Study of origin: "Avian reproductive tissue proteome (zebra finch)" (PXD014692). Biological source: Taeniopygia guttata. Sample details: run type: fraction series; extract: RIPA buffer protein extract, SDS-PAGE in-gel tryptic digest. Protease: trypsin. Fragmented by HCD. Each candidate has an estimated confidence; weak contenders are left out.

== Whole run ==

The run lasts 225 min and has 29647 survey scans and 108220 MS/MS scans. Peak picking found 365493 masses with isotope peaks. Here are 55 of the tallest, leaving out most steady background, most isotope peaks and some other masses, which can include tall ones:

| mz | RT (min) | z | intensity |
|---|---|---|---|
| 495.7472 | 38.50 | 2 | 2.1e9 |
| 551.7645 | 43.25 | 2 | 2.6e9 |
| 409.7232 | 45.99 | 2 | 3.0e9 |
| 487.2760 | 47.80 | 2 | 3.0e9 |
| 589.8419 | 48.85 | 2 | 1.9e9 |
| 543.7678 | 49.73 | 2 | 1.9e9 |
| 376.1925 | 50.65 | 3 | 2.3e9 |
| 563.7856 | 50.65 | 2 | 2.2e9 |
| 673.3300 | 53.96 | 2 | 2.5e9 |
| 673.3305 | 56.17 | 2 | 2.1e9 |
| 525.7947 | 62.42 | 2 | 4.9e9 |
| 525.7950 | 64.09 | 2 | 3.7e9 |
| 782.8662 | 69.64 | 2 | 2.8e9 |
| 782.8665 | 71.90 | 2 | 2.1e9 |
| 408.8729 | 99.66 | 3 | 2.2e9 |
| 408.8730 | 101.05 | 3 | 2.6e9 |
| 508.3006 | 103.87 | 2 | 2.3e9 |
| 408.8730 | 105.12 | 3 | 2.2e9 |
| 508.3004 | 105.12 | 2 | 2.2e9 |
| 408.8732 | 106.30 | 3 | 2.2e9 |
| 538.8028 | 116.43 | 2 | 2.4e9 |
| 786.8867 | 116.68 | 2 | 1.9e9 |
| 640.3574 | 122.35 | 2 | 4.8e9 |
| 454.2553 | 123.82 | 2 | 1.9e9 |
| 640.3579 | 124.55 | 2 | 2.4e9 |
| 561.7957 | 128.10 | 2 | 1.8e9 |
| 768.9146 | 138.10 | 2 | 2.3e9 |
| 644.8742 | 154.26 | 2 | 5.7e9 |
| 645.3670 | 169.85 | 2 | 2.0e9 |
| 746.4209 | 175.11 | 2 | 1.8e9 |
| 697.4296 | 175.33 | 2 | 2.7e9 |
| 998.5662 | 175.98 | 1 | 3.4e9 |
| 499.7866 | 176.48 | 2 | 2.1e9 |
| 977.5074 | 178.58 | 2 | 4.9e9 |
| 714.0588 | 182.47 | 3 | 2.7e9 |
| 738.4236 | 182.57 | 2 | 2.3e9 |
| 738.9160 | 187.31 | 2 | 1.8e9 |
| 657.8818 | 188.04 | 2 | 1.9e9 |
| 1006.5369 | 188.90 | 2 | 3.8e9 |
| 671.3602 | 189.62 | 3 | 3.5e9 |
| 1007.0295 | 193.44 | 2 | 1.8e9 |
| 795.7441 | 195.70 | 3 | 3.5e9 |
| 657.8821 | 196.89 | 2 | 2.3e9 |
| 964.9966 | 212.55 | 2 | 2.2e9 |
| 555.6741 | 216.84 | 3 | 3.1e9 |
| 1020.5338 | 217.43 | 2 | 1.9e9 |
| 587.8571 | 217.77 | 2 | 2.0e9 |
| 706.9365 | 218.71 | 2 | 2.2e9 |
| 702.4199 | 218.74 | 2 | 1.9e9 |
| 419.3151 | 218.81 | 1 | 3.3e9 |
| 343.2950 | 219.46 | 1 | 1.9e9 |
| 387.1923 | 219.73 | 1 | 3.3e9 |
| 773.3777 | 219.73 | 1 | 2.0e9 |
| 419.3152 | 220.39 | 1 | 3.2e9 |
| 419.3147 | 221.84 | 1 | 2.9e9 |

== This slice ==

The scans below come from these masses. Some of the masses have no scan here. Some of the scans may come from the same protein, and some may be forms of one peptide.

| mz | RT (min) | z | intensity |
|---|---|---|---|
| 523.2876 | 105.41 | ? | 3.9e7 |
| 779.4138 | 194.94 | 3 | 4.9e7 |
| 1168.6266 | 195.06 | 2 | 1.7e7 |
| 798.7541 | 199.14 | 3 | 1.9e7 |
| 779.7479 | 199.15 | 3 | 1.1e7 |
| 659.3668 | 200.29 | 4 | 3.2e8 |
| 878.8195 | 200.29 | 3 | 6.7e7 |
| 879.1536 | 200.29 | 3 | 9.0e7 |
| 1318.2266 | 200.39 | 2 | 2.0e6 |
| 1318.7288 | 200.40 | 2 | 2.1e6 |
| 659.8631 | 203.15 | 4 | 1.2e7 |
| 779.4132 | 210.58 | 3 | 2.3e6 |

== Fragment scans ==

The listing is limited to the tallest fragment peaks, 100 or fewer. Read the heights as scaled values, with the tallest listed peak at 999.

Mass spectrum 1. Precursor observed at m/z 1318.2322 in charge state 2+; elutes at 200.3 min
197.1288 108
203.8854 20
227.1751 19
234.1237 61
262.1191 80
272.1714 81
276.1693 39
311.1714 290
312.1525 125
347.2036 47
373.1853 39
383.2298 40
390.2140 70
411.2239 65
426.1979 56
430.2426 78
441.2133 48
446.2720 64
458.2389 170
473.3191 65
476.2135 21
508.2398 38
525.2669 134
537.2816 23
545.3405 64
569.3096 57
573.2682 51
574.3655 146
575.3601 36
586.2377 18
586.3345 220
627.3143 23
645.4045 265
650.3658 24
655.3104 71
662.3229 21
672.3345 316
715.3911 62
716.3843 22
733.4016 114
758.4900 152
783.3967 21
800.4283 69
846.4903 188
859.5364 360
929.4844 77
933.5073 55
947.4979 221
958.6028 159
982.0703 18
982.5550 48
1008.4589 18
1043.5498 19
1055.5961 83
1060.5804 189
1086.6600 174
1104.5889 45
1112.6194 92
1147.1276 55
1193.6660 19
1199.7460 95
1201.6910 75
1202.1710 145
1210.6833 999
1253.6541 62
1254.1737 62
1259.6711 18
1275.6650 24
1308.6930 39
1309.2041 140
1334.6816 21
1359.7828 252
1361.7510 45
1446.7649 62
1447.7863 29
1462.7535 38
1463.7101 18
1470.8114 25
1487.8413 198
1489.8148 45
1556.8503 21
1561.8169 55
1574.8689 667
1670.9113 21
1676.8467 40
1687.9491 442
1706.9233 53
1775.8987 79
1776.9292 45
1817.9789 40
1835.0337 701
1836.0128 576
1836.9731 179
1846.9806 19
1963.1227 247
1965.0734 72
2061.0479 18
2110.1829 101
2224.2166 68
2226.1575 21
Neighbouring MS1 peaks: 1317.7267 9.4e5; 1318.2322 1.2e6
Interpreted peaks:
473.3191  y4
574.3655  y5
645.4045  y6
758.4900  y7
859.5364  y8
958.6028  y9
1086.6600  y10
1199.7460  y11
1359.7828  y12
1487.8413  y13
1574.8689  y14
1687.9491  y15
1835.0337  y16
1963.1227  y17
982.0703  y17++
2110.1829  y18
1055.5961  y18++
2224.2166  y19
1112.6194  y19++
1210.6833  y21++
312.1525  b3
411.2239  b4
525.2669  b5
672.3345  b6
800.4283  b7
947.4979  b8
1060.5804  b9
1275.6650  b11
1676.8467  b14
1775.8987  b15
1470.8114  y13-NH3
1556.8503  y14-H2O
1670.9113  y15-NH3
1817.9789  y16-NH3
1202.1710  y21-NH3++
1259.6711  y22-NH3++
508.2398  b5-NH3
655.3104  b6-NH3
783.3967  b7-NH3
929.4844  b8-H2O
1043.5498  b9-NH3
383.2298  a4
1309.2041  p-NH3++
197.1288  int. PV
234.1237  int. NF-CO
262.1191  int. NF
276.1693  int. FK
311.1714  int. PVN
390.2140  int. NFK
426.1979  int. DPVN
458.2389  int. PVNF
537.2816  int. NFKF
586.3345  int. PVNFK
733.4016  int. PVNFKF
Peptide call: VDPVNFKFLSQC[Carbamidomethyl]LQVTLATRLGK picked at isotope +1
Confidence in the match: secure
Other candidates: none found
Protein: Hemoglobin alpha, subunit D (HBAD, B5FXM1) (or a close relative)

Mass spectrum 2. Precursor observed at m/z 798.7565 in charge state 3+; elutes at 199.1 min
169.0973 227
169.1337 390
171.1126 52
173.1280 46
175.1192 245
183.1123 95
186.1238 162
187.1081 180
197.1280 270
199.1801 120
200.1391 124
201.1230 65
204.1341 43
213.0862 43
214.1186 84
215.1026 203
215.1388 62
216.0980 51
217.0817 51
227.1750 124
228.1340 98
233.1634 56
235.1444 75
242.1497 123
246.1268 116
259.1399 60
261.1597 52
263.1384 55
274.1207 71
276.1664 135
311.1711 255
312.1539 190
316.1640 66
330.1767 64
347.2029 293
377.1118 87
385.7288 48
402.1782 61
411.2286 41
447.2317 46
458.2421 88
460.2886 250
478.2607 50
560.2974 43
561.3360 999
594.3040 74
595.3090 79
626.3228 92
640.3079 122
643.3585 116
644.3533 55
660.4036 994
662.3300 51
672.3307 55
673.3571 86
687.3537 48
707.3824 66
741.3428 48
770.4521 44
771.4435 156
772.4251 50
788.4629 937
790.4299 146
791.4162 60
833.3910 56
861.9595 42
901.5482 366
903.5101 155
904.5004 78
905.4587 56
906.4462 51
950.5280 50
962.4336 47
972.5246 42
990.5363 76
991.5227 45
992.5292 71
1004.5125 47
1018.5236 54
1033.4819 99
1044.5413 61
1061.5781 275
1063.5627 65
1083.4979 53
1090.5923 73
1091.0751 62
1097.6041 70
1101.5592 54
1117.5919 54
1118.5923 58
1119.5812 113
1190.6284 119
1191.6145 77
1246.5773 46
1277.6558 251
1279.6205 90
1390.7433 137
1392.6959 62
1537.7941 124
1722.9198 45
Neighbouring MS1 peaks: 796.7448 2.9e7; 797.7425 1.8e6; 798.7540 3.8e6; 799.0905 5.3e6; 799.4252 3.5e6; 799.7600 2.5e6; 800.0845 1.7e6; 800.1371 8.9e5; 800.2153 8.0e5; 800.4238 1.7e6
Interpreted peaks:
175.1192  y1
276.1664  y2
347.2029  y3
460.2886  y4
561.3360  y5
660.4036  y6
788.4629  y7
901.5482  y8
1061.5781  y9
1722.9198  y14
861.9595  y14++
992.5292  y16++
215.1026  b2
312.1539  b3
411.2286  b4
672.3307  b6
1118.5923  b9
259.1399  y2-NH3
330.1767  y3-NH3
770.4521  y7-H2O
771.4435  y7-NH3
385.7288  y7-H2O++
1044.5413  y9-NH3
1101.5592  b9-NH3
594.3040  b10-H2O++
187.1081  a2
1090.5923  a9
169.1337  int. PV-CO
173.1280  int. LS-CO
183.1123  int. LS-H2O
186.1238  int. VN-CO
197.1280  int. PV
200.1391  int. QV-CO
201.1230  int. LS
213.0862  int. DP
214.1186  int. VN
215.1388  int. TL
216.0980  int. SQ
228.1340  int. QV
233.1634  int. FL-CO
242.1497  int. LQ
246.1268  int. C[Carbamidomethyl]L-CO
261.1597  int. FL
274.1207  int. C[Carbamidomethyl]L
311.1711  int. PVN
402.1782  int. QC[Carbamidomethyl]L
458.2421  int. PVNF
Peptide call: VDPVNFK[Carboxymethyl]FLSQC[Carbamidomethyl]LQVTLATR
Confidence in the match: favoured
Other candidates: none found
Protein: Hemoglobin alpha, subunit D (HBAD, B5FXM1) (or a close relative), if the peptide is right

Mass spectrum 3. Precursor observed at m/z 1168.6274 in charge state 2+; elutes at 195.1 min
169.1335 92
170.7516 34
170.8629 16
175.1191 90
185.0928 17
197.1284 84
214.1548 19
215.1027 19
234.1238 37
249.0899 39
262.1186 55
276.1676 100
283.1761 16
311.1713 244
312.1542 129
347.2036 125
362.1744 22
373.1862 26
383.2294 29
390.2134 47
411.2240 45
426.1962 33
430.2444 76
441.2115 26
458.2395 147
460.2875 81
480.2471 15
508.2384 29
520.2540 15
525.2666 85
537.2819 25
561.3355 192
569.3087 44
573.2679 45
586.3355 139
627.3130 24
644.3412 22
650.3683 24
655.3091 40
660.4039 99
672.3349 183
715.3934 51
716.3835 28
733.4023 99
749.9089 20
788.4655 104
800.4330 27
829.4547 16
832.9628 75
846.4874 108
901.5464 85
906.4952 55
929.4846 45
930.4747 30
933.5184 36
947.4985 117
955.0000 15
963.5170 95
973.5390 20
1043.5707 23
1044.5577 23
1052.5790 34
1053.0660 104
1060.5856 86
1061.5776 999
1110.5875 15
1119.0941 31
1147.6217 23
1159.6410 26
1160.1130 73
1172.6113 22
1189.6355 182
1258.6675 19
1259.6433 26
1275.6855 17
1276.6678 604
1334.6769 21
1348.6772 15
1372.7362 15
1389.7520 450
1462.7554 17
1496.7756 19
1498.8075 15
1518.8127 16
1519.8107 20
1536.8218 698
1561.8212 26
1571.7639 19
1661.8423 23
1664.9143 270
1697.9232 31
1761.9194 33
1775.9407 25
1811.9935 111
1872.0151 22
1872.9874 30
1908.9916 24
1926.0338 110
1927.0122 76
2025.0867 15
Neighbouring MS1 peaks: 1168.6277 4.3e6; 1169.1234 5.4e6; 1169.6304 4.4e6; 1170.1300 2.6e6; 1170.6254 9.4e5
Interpreted peaks:
175.1191  y1
276.1676  y2
347.2036  y3
460.2875  y4
561.3355  y5
660.4039  y6
788.4655  y7
901.5464  y8
1061.5776  y9
1189.6355  y10
1276.6678  y11
1389.7520  y12
1536.8218  y13
1664.9143  y14
832.9628  y14++
1811.9935  y15
906.4952  y15++
1926.0338  y16
963.5170  y16++
2025.0867  y17
1119.0941  y19++
215.1027  b2
312.1542  b3
411.2240  b4
525.2666  b5
672.3349  b6
800.4330  b7
947.4985  b8
1060.5856  b9
1147.6217  b10
1044.5577  y9-NH3
1172.6113  y10-NH3
1259.6433  y11-NH3
1372.7362  y12-NH3
1518.8127  y13-H2O
1908.9916  y16-NH3
955.0000  y16-NH3++
1052.5790  y18-H2O++
1053.0660  y18-NH3++
1110.5875  y19-NH3++
508.2384  b5-NH3
655.3091  b6-NH3
929.4846  b8-H2O
930.4747  b8-NH3
383.2294  a4
644.3412  a6
1160.1130  p-NH3++
169.1335  int. PV-CO
197.1284  int. PV
234.1238  int. NF-CO
262.1186  int. NF
311.1713  int. PVN
390.2134  int. NFK
426.1962  int. DPVN
458.2395  int. PVNF
537.2819  int. NFKF
586.3355  int. PVNFK
733.4023  int. PVNFKF
1519.8107  y13-H2O isotope
Peptide call: VDPVNFKFLSQC[Carbamidomethyl]LQVTLATR
Confidence in the match: secure
Other candidates: none found
Protein: Hemoglobin alpha, subunit D (HBAD, B5FXM1) (or a close relative)

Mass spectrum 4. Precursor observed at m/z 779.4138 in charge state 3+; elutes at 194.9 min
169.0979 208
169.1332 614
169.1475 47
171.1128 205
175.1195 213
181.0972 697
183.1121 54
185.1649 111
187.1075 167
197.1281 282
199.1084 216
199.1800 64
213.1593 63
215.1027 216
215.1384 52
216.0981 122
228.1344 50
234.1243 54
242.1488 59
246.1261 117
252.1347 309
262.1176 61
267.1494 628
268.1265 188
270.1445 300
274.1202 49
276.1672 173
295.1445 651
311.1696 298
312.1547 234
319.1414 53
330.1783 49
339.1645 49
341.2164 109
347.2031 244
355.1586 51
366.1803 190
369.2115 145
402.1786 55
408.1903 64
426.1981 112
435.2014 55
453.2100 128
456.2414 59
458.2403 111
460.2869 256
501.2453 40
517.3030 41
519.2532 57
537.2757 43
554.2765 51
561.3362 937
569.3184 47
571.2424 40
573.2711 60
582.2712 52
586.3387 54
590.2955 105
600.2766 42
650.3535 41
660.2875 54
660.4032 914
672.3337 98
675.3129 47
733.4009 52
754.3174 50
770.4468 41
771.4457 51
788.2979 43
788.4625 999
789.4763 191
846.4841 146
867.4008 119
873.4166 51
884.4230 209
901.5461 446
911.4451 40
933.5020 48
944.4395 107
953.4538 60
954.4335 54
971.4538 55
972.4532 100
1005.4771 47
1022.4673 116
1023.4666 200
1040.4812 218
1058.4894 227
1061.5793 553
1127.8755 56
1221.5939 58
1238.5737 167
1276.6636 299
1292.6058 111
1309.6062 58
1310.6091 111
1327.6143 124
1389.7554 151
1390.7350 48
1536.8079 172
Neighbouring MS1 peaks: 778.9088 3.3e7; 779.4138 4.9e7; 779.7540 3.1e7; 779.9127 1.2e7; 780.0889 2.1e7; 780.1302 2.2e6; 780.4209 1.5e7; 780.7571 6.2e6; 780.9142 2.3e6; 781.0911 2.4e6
The same neutral mass as scan 3, in a different charge state and at about the same time. Recurring here: that scan's y5, y6, y7, y8, y9, y11, y12 and y13.
Interpreted peaks:
175.1195  y1
276.1672  y2
347.2031  y3
460.2869  y4
561.3362  y5
660.4032  y6
788.4625  y7
901.5461  y8
1061.5793  y9
1276.6636  y11
1389.7554  y12
1536.8079  y13
215.1027  b2
312.1547  b3
672.3337  b6
330.1783  y3-NH3
770.4468  y7-H2O
187.1075  a2
311.1696  int. PVN
341.2164  int. LQV
402.1786  int. QC[Carbamidomethyl]L
426.1981  int. DPVN
458.2403  int. PVNF
501.2453  int. C[Carbamidomethyl]LQV
586.3387  int. PVNFK
733.4009  int. PVNFKF
Peptide call: VDPVNFKFLSQC[Carbamidomethyl]LQVTLATR
Confidence in the match: probable
Other candidates: none found
Protein: Hemoglobin alpha, subunit D (HBAD, B5FXM1) (or a close relative)

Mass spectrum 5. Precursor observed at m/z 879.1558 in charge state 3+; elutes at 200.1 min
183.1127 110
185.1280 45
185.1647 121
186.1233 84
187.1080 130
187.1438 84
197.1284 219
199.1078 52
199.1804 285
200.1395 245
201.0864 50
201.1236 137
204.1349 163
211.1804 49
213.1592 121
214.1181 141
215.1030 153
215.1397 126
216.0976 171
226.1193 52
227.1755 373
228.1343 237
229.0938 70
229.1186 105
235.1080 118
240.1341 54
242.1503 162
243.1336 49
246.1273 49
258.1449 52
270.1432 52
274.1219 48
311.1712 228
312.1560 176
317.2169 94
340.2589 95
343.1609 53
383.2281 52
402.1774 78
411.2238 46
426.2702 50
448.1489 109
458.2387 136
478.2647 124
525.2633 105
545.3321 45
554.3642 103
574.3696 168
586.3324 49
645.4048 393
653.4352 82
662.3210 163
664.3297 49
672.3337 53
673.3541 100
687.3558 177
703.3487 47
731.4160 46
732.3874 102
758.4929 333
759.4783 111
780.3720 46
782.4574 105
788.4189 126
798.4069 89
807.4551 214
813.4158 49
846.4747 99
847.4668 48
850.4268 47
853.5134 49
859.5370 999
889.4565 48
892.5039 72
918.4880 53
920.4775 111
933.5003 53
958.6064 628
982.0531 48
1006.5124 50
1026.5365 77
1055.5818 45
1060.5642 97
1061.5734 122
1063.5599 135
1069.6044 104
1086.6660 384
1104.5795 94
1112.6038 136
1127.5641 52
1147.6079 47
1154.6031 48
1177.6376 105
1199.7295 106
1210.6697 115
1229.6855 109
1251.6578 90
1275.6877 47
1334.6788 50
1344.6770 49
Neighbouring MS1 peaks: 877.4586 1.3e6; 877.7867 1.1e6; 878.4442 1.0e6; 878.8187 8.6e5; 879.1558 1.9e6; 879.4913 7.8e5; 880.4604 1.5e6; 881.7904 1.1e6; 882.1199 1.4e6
Interpreted peaks:
204.1349  y2
317.2169  y3
574.3696  y5
645.4048  y6
758.4929  y7
859.5370  y8
958.6064  y9
1086.6660  y10
1199.7295  y11
982.0531  y17++
1055.5818  y18++
1112.6038  y19++
1210.6697  y21++
807.4551  y21+++
215.1030  b2
312.1560  b3
411.2238  b4
525.2633  b5
672.3337  b6
1060.5642  b9
1147.6079  b10
1275.6877  b11
186.1233  y2-H2O
187.1080  a2
383.2281  a4
311.1712  int. PVN
402.1774  int. QC[Carbamidomethyl]L
458.2387  int. PVNF
586.3324  int. PVNFK
1061.5734  b9 isotope
Peptide call: VDPVNFKFLSQC[Carbamidomethyl]LQVTLATRLGK picked at isotope +1
Confidence in the match: secure
Other candidates: none found
Protein: Hemoglobin alpha, subunit D (HBAD, B5FXM1) (or a close relative)

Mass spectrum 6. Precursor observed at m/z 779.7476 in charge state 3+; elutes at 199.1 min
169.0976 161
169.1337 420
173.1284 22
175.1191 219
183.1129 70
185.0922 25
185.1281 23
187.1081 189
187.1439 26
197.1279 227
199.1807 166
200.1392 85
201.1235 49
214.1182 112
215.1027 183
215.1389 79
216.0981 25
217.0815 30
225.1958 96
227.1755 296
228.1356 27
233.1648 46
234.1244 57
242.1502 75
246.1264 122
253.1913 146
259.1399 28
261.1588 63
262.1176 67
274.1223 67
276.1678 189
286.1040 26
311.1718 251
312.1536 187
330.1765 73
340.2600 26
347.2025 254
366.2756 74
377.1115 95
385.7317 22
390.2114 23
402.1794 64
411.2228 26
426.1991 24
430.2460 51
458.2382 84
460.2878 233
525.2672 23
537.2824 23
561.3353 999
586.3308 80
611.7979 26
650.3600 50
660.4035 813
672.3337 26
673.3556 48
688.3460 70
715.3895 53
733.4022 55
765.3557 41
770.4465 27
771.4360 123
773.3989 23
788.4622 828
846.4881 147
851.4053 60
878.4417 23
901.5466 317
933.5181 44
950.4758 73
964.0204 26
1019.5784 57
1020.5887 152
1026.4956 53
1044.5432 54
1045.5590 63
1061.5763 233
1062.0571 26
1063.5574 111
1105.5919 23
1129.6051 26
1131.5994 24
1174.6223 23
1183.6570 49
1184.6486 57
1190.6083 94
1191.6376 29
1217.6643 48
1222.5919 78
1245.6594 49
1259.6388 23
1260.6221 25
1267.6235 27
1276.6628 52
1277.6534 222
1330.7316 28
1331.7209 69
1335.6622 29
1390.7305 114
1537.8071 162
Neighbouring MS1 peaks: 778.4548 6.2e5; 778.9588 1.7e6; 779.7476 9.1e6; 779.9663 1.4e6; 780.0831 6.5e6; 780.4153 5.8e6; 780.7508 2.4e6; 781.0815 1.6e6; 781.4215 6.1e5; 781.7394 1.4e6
Against scan 3, this peptide measures about 0.98 Da heavier. The peaks in common include that scan's y2, y3, y4, y5, y6, y7, y8 and y9. Moved by the same mass, divided by the ion's charge: that scan's y10 to 1190.6083, y11 to 1277.6534, y12 to 1390.7305, y13 to 1537.8071, y16++ to 964.0204.
Interpreted peaks:
175.1191  y1
276.1678  y2
347.2025  y3
460.2878  y4
561.3353  y5
660.4035  y6
788.4622  y7
901.5466  y8
1061.5763  y9
1190.6083  y10
1277.6534  y11
1390.7305  y12
1537.8071  y13
964.0204  y16++
1062.0571  y18++
215.1027  b2
312.1536  b3
411.2228  b4
525.2672  b5
672.3337  b6
1276.6628  b11
259.1399  y2-NH3
330.1765  y3-NH3
770.4465  y7-H2O
771.4360  y7-NH3
385.7317  y7-H2O++
1044.5432  y9-NH3
1260.6221  y11-NH3
1129.6051  b10-H2O
1259.6388  b11-NH3
187.1081  a2
169.1337  int. PV-CO
173.1284  int. LS-CO
183.1129  int. LS-H2O
185.1281  int. LA
187.1439  int. TL-CO
197.1279  int. PV
200.1392  int. QV-CO
201.1235  int. LS
214.1182  int. VN
215.1389  int. TL
217.0815  int. SQ[Deamidated]
228.1356  int. QV
233.1648  int. FL-CO
234.1244  int. NF-CO
242.1502  int. LQ
246.1264  int. C[Carbamidomethyl]L-CO
261.1588  int. FL
262.1176  int. NF
274.1223  int. C[Carbamidomethyl]L
311.1718  int. PVN
377.1115  int. SQ[Deamidated]C[Carbamidomethyl]
390.2114  int. NFK
402.1794  int. C[Carbamidomethyl]LQ
426.1991  int. DPVN
458.2382  int. PVNF
537.2824  int. NFKF
586.3308  int. PVNFK
733.4022  int. PVNFKF
Peptide call: VDPVNFKFLSQ[Deamidated]C[Carbamidomethyl]LQVTLATR
Confidence in the match: secure
Other candidates: none found
Protein: Hemoglobin alpha, subunit D (HBAD, B5FXM1) (or a close relative)

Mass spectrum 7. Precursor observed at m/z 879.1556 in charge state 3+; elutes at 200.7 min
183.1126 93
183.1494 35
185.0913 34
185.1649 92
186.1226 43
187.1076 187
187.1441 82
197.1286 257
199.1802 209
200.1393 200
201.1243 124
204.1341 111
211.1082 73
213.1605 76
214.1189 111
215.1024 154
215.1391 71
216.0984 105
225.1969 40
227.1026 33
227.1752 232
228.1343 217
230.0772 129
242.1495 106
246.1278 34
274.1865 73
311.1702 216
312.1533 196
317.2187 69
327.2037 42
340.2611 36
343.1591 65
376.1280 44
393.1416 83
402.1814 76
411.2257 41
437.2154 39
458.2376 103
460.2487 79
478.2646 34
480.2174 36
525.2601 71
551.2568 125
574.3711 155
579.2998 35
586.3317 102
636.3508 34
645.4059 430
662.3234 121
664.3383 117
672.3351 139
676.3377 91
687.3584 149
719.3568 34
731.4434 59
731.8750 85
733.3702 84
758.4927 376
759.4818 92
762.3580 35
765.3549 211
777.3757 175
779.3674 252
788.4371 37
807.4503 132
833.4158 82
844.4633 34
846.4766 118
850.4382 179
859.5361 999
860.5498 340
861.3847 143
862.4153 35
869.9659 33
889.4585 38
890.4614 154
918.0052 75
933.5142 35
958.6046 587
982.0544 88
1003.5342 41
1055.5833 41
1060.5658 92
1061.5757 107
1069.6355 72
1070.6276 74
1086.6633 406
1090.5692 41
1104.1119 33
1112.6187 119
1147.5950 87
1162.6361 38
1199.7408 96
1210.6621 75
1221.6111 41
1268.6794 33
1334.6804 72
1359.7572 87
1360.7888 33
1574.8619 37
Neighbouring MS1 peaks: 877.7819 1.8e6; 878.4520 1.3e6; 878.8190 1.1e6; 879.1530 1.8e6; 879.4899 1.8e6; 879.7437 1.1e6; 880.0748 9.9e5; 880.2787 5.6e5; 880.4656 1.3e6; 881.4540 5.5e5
Interpreted peaks:
204.1341  y2
317.2187  y3
574.3711  y5
645.4059  y6
758.4927  y7
859.5361  y8
958.6046  y9
1086.6633  y10
1199.7408  y11
1359.7572  y12
1574.8619  y14
844.4633  y15++
918.0052  y16++
982.0544  y17++
1055.5833  y18++
1112.6187  y19++
1210.6621  y21++
807.4503  y21+++
215.1024  b2
312.1533  b3
411.2257  b4
525.2601  b5
672.3351  b6
1060.5658  b9
1147.5950  b10
186.1226  y2-H2O
1069.6355  y10-NH3
1104.1119  y19-NH3++
187.1076  a2
183.1126  int. LS-H2O
187.1441  int. TL-CO
197.1286  int. PV
200.1393  int. QV-CO
201.1243  int. LS
214.1189  int. VN
215.1391  int. TL
216.0984  int. SQ
228.1343  int. QV
242.1495  int. LQ
311.1702  int. PVN
376.1280  int. SQC[Carbamidomethyl]
402.1814  int. QC[Carbamidomethyl]L
458.2376  int. PVNF
586.3317  int. PVNFK
1061.5757  b9 isotope
Peptide call: VDPVNFKFLSQC[Carbamidomethyl]LQVTLATRLGK picked at isotope +1
Confidence in the match: secure
Other candidates: none found
Protein: Hemoglobin alpha, subunit D (HBAD, B5FXM1) (or a close relative)

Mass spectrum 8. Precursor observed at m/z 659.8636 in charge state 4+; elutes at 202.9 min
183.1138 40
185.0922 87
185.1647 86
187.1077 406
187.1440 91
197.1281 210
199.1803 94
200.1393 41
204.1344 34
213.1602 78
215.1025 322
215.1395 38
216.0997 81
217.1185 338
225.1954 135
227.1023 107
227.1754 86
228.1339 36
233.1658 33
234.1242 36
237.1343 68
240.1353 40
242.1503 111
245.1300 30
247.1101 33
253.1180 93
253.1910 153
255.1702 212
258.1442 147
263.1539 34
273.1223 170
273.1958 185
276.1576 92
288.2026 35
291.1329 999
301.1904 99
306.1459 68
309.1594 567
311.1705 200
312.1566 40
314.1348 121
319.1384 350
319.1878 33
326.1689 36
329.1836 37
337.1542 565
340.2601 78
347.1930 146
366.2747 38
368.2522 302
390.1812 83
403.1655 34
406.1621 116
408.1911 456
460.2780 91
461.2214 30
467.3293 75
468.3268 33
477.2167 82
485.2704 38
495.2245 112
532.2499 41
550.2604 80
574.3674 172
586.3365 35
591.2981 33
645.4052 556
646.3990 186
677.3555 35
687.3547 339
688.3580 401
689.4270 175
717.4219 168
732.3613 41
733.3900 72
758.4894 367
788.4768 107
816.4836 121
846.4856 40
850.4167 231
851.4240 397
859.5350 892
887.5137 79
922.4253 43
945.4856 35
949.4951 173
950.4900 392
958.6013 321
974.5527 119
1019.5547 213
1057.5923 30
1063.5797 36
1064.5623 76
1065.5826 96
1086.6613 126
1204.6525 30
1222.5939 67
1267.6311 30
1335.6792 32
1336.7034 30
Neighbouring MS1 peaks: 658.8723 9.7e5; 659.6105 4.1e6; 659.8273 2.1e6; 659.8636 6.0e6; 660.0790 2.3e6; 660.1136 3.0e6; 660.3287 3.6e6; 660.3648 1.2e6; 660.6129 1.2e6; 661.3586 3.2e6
Interpreted peaks:
204.1344  y2
574.3674  y5
645.4052  y6
758.4894  y7
859.5350  y8
958.6013  y9
1086.6613  y10
215.1025  b2
312.1566  b3
187.1077  a2
311.1705  int. LSQ-H2O
329.1836  int. LSQ
Peptide call: VDPVN[Deamidated]FKFLSQC[Carbamidomethyl]LQVTLATRLGK picked at isotope +1
Confidence in the match: uncertain
Other candidates: VDPVNFKFLSQ[Deamidated]C[Carbamidomethyl]LQVTLATRLGK picked at isotope +1 - outside chance; VDPVNFKFLSQC[Carbamidomethyl]LQVTLATRLGK picked at isotope +2 - outside chance
Either deamidation, or the instrument picked a heavier isotope.
Protein: Hemoglobin alpha, subunit D (HBAD, B5FXM1) (or a close relative)

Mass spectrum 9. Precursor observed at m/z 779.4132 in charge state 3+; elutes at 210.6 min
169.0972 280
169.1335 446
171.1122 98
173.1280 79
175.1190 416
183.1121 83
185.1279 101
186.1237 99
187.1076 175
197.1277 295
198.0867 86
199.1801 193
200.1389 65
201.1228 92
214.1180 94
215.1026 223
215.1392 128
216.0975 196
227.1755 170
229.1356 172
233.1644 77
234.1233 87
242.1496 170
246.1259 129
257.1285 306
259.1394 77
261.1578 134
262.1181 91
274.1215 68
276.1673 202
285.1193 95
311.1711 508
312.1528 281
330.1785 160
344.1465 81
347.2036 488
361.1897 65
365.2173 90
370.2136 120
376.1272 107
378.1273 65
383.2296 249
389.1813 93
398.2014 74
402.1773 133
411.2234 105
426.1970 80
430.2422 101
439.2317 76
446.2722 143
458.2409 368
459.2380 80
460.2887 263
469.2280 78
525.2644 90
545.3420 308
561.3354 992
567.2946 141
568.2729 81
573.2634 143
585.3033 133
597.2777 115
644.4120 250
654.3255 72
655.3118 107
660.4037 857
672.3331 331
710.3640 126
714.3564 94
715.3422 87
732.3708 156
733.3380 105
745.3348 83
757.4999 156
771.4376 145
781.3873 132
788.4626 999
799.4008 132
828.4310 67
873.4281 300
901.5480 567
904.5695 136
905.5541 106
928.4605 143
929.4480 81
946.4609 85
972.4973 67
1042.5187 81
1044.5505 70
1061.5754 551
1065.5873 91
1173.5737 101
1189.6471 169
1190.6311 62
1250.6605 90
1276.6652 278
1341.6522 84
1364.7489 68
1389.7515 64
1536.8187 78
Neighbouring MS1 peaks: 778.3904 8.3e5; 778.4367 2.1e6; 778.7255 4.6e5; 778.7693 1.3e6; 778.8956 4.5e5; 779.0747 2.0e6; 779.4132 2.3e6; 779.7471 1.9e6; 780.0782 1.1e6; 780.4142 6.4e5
The same precursor as scan 4, but 16 min later. The peaks in common include scan 4's y5, y6, y7, y8, y9, y11, y12 and y13.
Interpreted peaks:
175.1190  y1
276.1673  y2
347.2036  y3
460.2887  y4
561.3354  y5
660.4037  y6
788.4626  y7
901.5480  y8
1061.5754  y9
1276.6652  y11
1389.7515  y12
1536.8187  y13
215.1026  b2
312.1528  b3
411.2234  b4
525.2644  b5
672.3331  b6
259.1394  y2-NH3
330.1785  y3-NH3
771.4376  y7-NH3
1044.5505  y9-NH3
654.3255  b6-H2O
655.3118  b6-NH3
187.1076  a2
383.2296  a4
169.1335  int. PV-CO
173.1280  int. LS-CO
183.1121  int. LS-H2O
185.1279  int. LA
186.1237  int. VN-CO
197.1277  int. PV
198.0867  int. SQ-H2O
201.1228  int. LS
214.1180  int. VN
215.1392  int. TL
216.0975  int. SQ
233.1644  int. FL-CO
234.1233  int. NF-CO
242.1496  int. LQ
246.1259  int. C[Carbamidomethyl]L-CO
261.1578  int. FL
262.1181  int. NF
274.1215  int. C[Carbamidomethyl]L
311.1711  int. PVN
361.1897  int. VNF
376.1272  int. SQC[Carbamidomethyl]
402.1773  int. QC[Carbamidomethyl]L
426.1970  int. DPVN
458.2409  int. PVNF
Peptide call: VDPVNFKFLSQC[Carbamidomethyl]LQVTLATR
Confidence in the match: probable
Other candidates: none found
Protein: Hemoglobin alpha, subunit D (HBAD, B5FXM1) (or a close relative)

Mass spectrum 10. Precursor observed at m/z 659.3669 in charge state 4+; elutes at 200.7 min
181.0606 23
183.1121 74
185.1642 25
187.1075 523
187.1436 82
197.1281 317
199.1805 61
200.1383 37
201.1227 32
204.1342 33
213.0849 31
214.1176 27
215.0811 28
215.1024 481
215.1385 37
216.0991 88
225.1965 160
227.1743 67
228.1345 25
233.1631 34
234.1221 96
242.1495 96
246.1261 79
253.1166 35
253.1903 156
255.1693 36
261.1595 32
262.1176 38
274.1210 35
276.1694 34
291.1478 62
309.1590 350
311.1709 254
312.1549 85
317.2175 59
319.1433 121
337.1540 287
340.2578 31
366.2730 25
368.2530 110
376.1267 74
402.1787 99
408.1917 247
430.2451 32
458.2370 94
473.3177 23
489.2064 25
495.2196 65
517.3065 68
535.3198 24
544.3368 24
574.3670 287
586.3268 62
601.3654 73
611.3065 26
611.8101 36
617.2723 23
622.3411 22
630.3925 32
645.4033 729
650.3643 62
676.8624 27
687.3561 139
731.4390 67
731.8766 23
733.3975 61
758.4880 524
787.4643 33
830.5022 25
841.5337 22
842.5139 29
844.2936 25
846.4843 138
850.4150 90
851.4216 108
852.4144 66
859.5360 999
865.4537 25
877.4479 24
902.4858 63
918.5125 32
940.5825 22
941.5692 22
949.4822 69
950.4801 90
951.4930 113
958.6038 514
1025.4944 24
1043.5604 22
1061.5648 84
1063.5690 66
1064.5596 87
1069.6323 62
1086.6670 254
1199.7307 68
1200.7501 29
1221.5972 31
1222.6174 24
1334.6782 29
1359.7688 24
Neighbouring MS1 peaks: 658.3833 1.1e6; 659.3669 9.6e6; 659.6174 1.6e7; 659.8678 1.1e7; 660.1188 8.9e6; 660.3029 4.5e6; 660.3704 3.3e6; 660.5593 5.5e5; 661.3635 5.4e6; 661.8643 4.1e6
Against scan 3, the neutral mass is about 298.20 Da heavier. Shared peaks include that scan's b2 and b3. Moved by the same mass: scan 3's y1 to 473.3177 (y4 here), y2 to 574.3670 (y5 here), y3 to 645.4033 (y6 here), y4 to 758.4880 (y7 here), y5 to 859.5360 (y8 here).
Interpreted peaks:
204.1342  y2
317.2175  y3
473.3177  y4
574.3670  y5
645.4033  y6
758.4880  y7
859.5360  y8
958.6038  y9
1086.6670  y10
1359.7688  y12
215.1024  b2
312.1549  b3
842.5139  y8-NH3
941.5692  y9-NH3
1069.6323  y10-NH3
535.3198  y10-NH3++
1043.5604  b9-NH3
187.1075  a2
183.1121  int. LS-H2O
187.1436  int. TL-CO
197.1281  int. PV
200.1383  int. QV-CO
201.1227  int. LS
213.0849  int. DP
214.1176  int. VN
215.1385  int. TL
216.0991  int. SQ
228.1345  int. QV
233.1631  int. FL-CO
234.1221  int. NF-CO
242.1495  int. LQ
246.1261  int. C[Carbamidomethyl]L-CO
261.1595  int. FL
262.1176  int. NF
274.1210  int. C[Carbamidomethyl]L
276.1694  int. FK
311.1709  int. PVN
376.1267  int. SQC[Carbamidomethyl]
402.1787  int. QC[Carbamidomethyl]L
458.2370  int. PVNF
733.3975  int. PVNFKF
Peptide call: VDPVNFKFLSQC[Carbamidomethyl]LQVTLATRLGK
Confidence in the match: secure
Other candidates: none found
Protein: Hemoglobin alpha, subunit D (HBAD, B5FXM1) (or a close relative)

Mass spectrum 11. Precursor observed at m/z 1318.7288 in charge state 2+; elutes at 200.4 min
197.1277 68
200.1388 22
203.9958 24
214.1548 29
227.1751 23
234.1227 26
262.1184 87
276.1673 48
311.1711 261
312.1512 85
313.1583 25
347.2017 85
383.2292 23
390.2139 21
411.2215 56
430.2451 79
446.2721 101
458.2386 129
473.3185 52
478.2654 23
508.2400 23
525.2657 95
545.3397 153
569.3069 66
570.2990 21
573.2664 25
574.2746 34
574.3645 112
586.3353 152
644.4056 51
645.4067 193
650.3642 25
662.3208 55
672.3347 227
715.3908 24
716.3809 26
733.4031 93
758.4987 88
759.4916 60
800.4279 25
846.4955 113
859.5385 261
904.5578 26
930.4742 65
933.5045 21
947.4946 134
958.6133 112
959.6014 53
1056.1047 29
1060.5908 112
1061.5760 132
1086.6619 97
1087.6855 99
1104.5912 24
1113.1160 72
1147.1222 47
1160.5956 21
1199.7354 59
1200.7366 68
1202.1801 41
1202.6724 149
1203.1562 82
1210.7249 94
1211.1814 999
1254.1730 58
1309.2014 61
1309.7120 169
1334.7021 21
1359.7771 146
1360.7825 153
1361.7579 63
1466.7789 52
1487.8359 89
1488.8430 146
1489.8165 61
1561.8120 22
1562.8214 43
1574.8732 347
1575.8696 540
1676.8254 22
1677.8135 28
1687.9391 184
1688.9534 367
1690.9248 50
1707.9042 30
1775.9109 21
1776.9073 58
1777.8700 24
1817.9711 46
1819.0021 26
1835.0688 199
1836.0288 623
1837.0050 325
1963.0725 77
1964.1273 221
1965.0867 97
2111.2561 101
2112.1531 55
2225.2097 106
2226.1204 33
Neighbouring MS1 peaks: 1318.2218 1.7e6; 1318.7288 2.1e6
Interpreted peaks:
473.3185  y4
574.3645  y5
645.4067  y6
758.4987  y7
859.5385  y8
958.6133  y9
1086.6619  y10
1199.7354  y11
1359.7771  y12
1488.8430  y13
1575.8696  y14
1688.9534  y15
1836.0288  y16
1964.1273  y17
1056.1047  y18++
2225.2097  y19
1113.1160  y19++
1211.1814  y21++
312.1512  b3
411.2215  b4
525.2657  b5
672.3347  b6
800.4279  b7
947.4946  b8
1060.5908  b9
1677.8135  b14
1776.9073  b15
1817.9711  y16-H2O
1819.0021  y16-NH3
1104.5912  y19-NH3++
1202.1801  y21-H2O++
1202.6724  y21-NH3++
508.2400  b5-NH3
930.4742  b8-NH3
383.2292  a4
1309.2014  p-H2O++
1309.7120  p-NH3++
197.1277  int. PV
234.1227  int. NF-CO
262.1184  int. NF
311.1711  int. PVN
390.2139  int. NFK
458.2386  int. PVNF
586.3353  int. PVNFK
733.4031  int. PVNFKF
1200.7366  y11 isotope
1360.7825  y12 isotope
Peptide call: VDPVNFKFLSQ[Deamidated]C[Carbamidomethyl]LQVTLATRLGK picked at isotope +1
Confidence in the match: probable
Other candidates: VDPVNFKFLSQC[Carbamidomethyl]LQVTLATRLGK picked at isotope +2 - outside chance
Either deamidation, or the instrument picked a heavier isotope.
Protein: Hemoglobin alpha, subunit D (HBAD, B5FXM1) (or a close relative)

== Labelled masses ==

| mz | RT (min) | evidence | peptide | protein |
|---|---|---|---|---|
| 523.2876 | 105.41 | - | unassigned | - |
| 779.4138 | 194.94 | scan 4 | VDPVNFKFLSQC[Carbamidomethyl]LQVTLATR | HBAD (or a close relative) |
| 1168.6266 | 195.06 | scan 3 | VDPVNFKFLSQC[Carbamidomethyl]LQVTLATR | HBAD (or a close relative) |
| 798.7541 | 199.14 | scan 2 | VDPVNFK[Carboxymethyl]FLSQC[Carbamidomethyl]LQVTLATR (uncertain) | HBAD (or a close relative), if the peptide is right |
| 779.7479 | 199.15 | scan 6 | VDPVNFKFLSQ[Deamidated]C[Carbamidomethyl]LQVTLATR | HBAD (or a close relative) |
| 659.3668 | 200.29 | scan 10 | VDPVNFKFLSQC[Carbamidomethyl]LQVTLATRLGK | HBAD (or a close relative) |
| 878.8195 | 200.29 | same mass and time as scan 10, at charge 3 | VDPVNFKFLSQC[Carbamidomethyl]LQVTLATRLGK | HBAD (or a close relative) |
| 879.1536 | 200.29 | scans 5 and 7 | VDPVNFKFLSQC[Carbamidomethyl]LQVTLATRLGK picked at isotope +1 | HBAD (or a close relative) |
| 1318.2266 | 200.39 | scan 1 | VDPVNFKFLSQC[Carbamidomethyl]LQVTLATRLGK picked at isotope +1 | HBAD (or a close relative) |
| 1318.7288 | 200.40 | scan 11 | VDPVNFKFLSQ[Deamidated]C[Carbamidomethyl]LQVTLATRLGK picked at isotope +1 | HBAD (or a close relative) |
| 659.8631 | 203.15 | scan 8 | VDPVN[Deamidated]FKFLSQC[Carbamidomethyl]LQVTLATRLGK picked at isotope +1 (uncertain) | HBAD (or a close relative) |
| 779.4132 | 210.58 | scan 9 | VDPVNFKFLSQC[Carbamidomethyl]LQVTLATR | HBAD (or a close relative) |

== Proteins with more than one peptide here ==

- Scans 1, 3, 4, 5, 6, 7, 8, 9, 10 and 11: 2 peptides of Hemoglobin alpha, subunit D (HBAD, B5FXM1). These scans cover residues 93-115 of its 141 residues. Scan 2 may belong here too.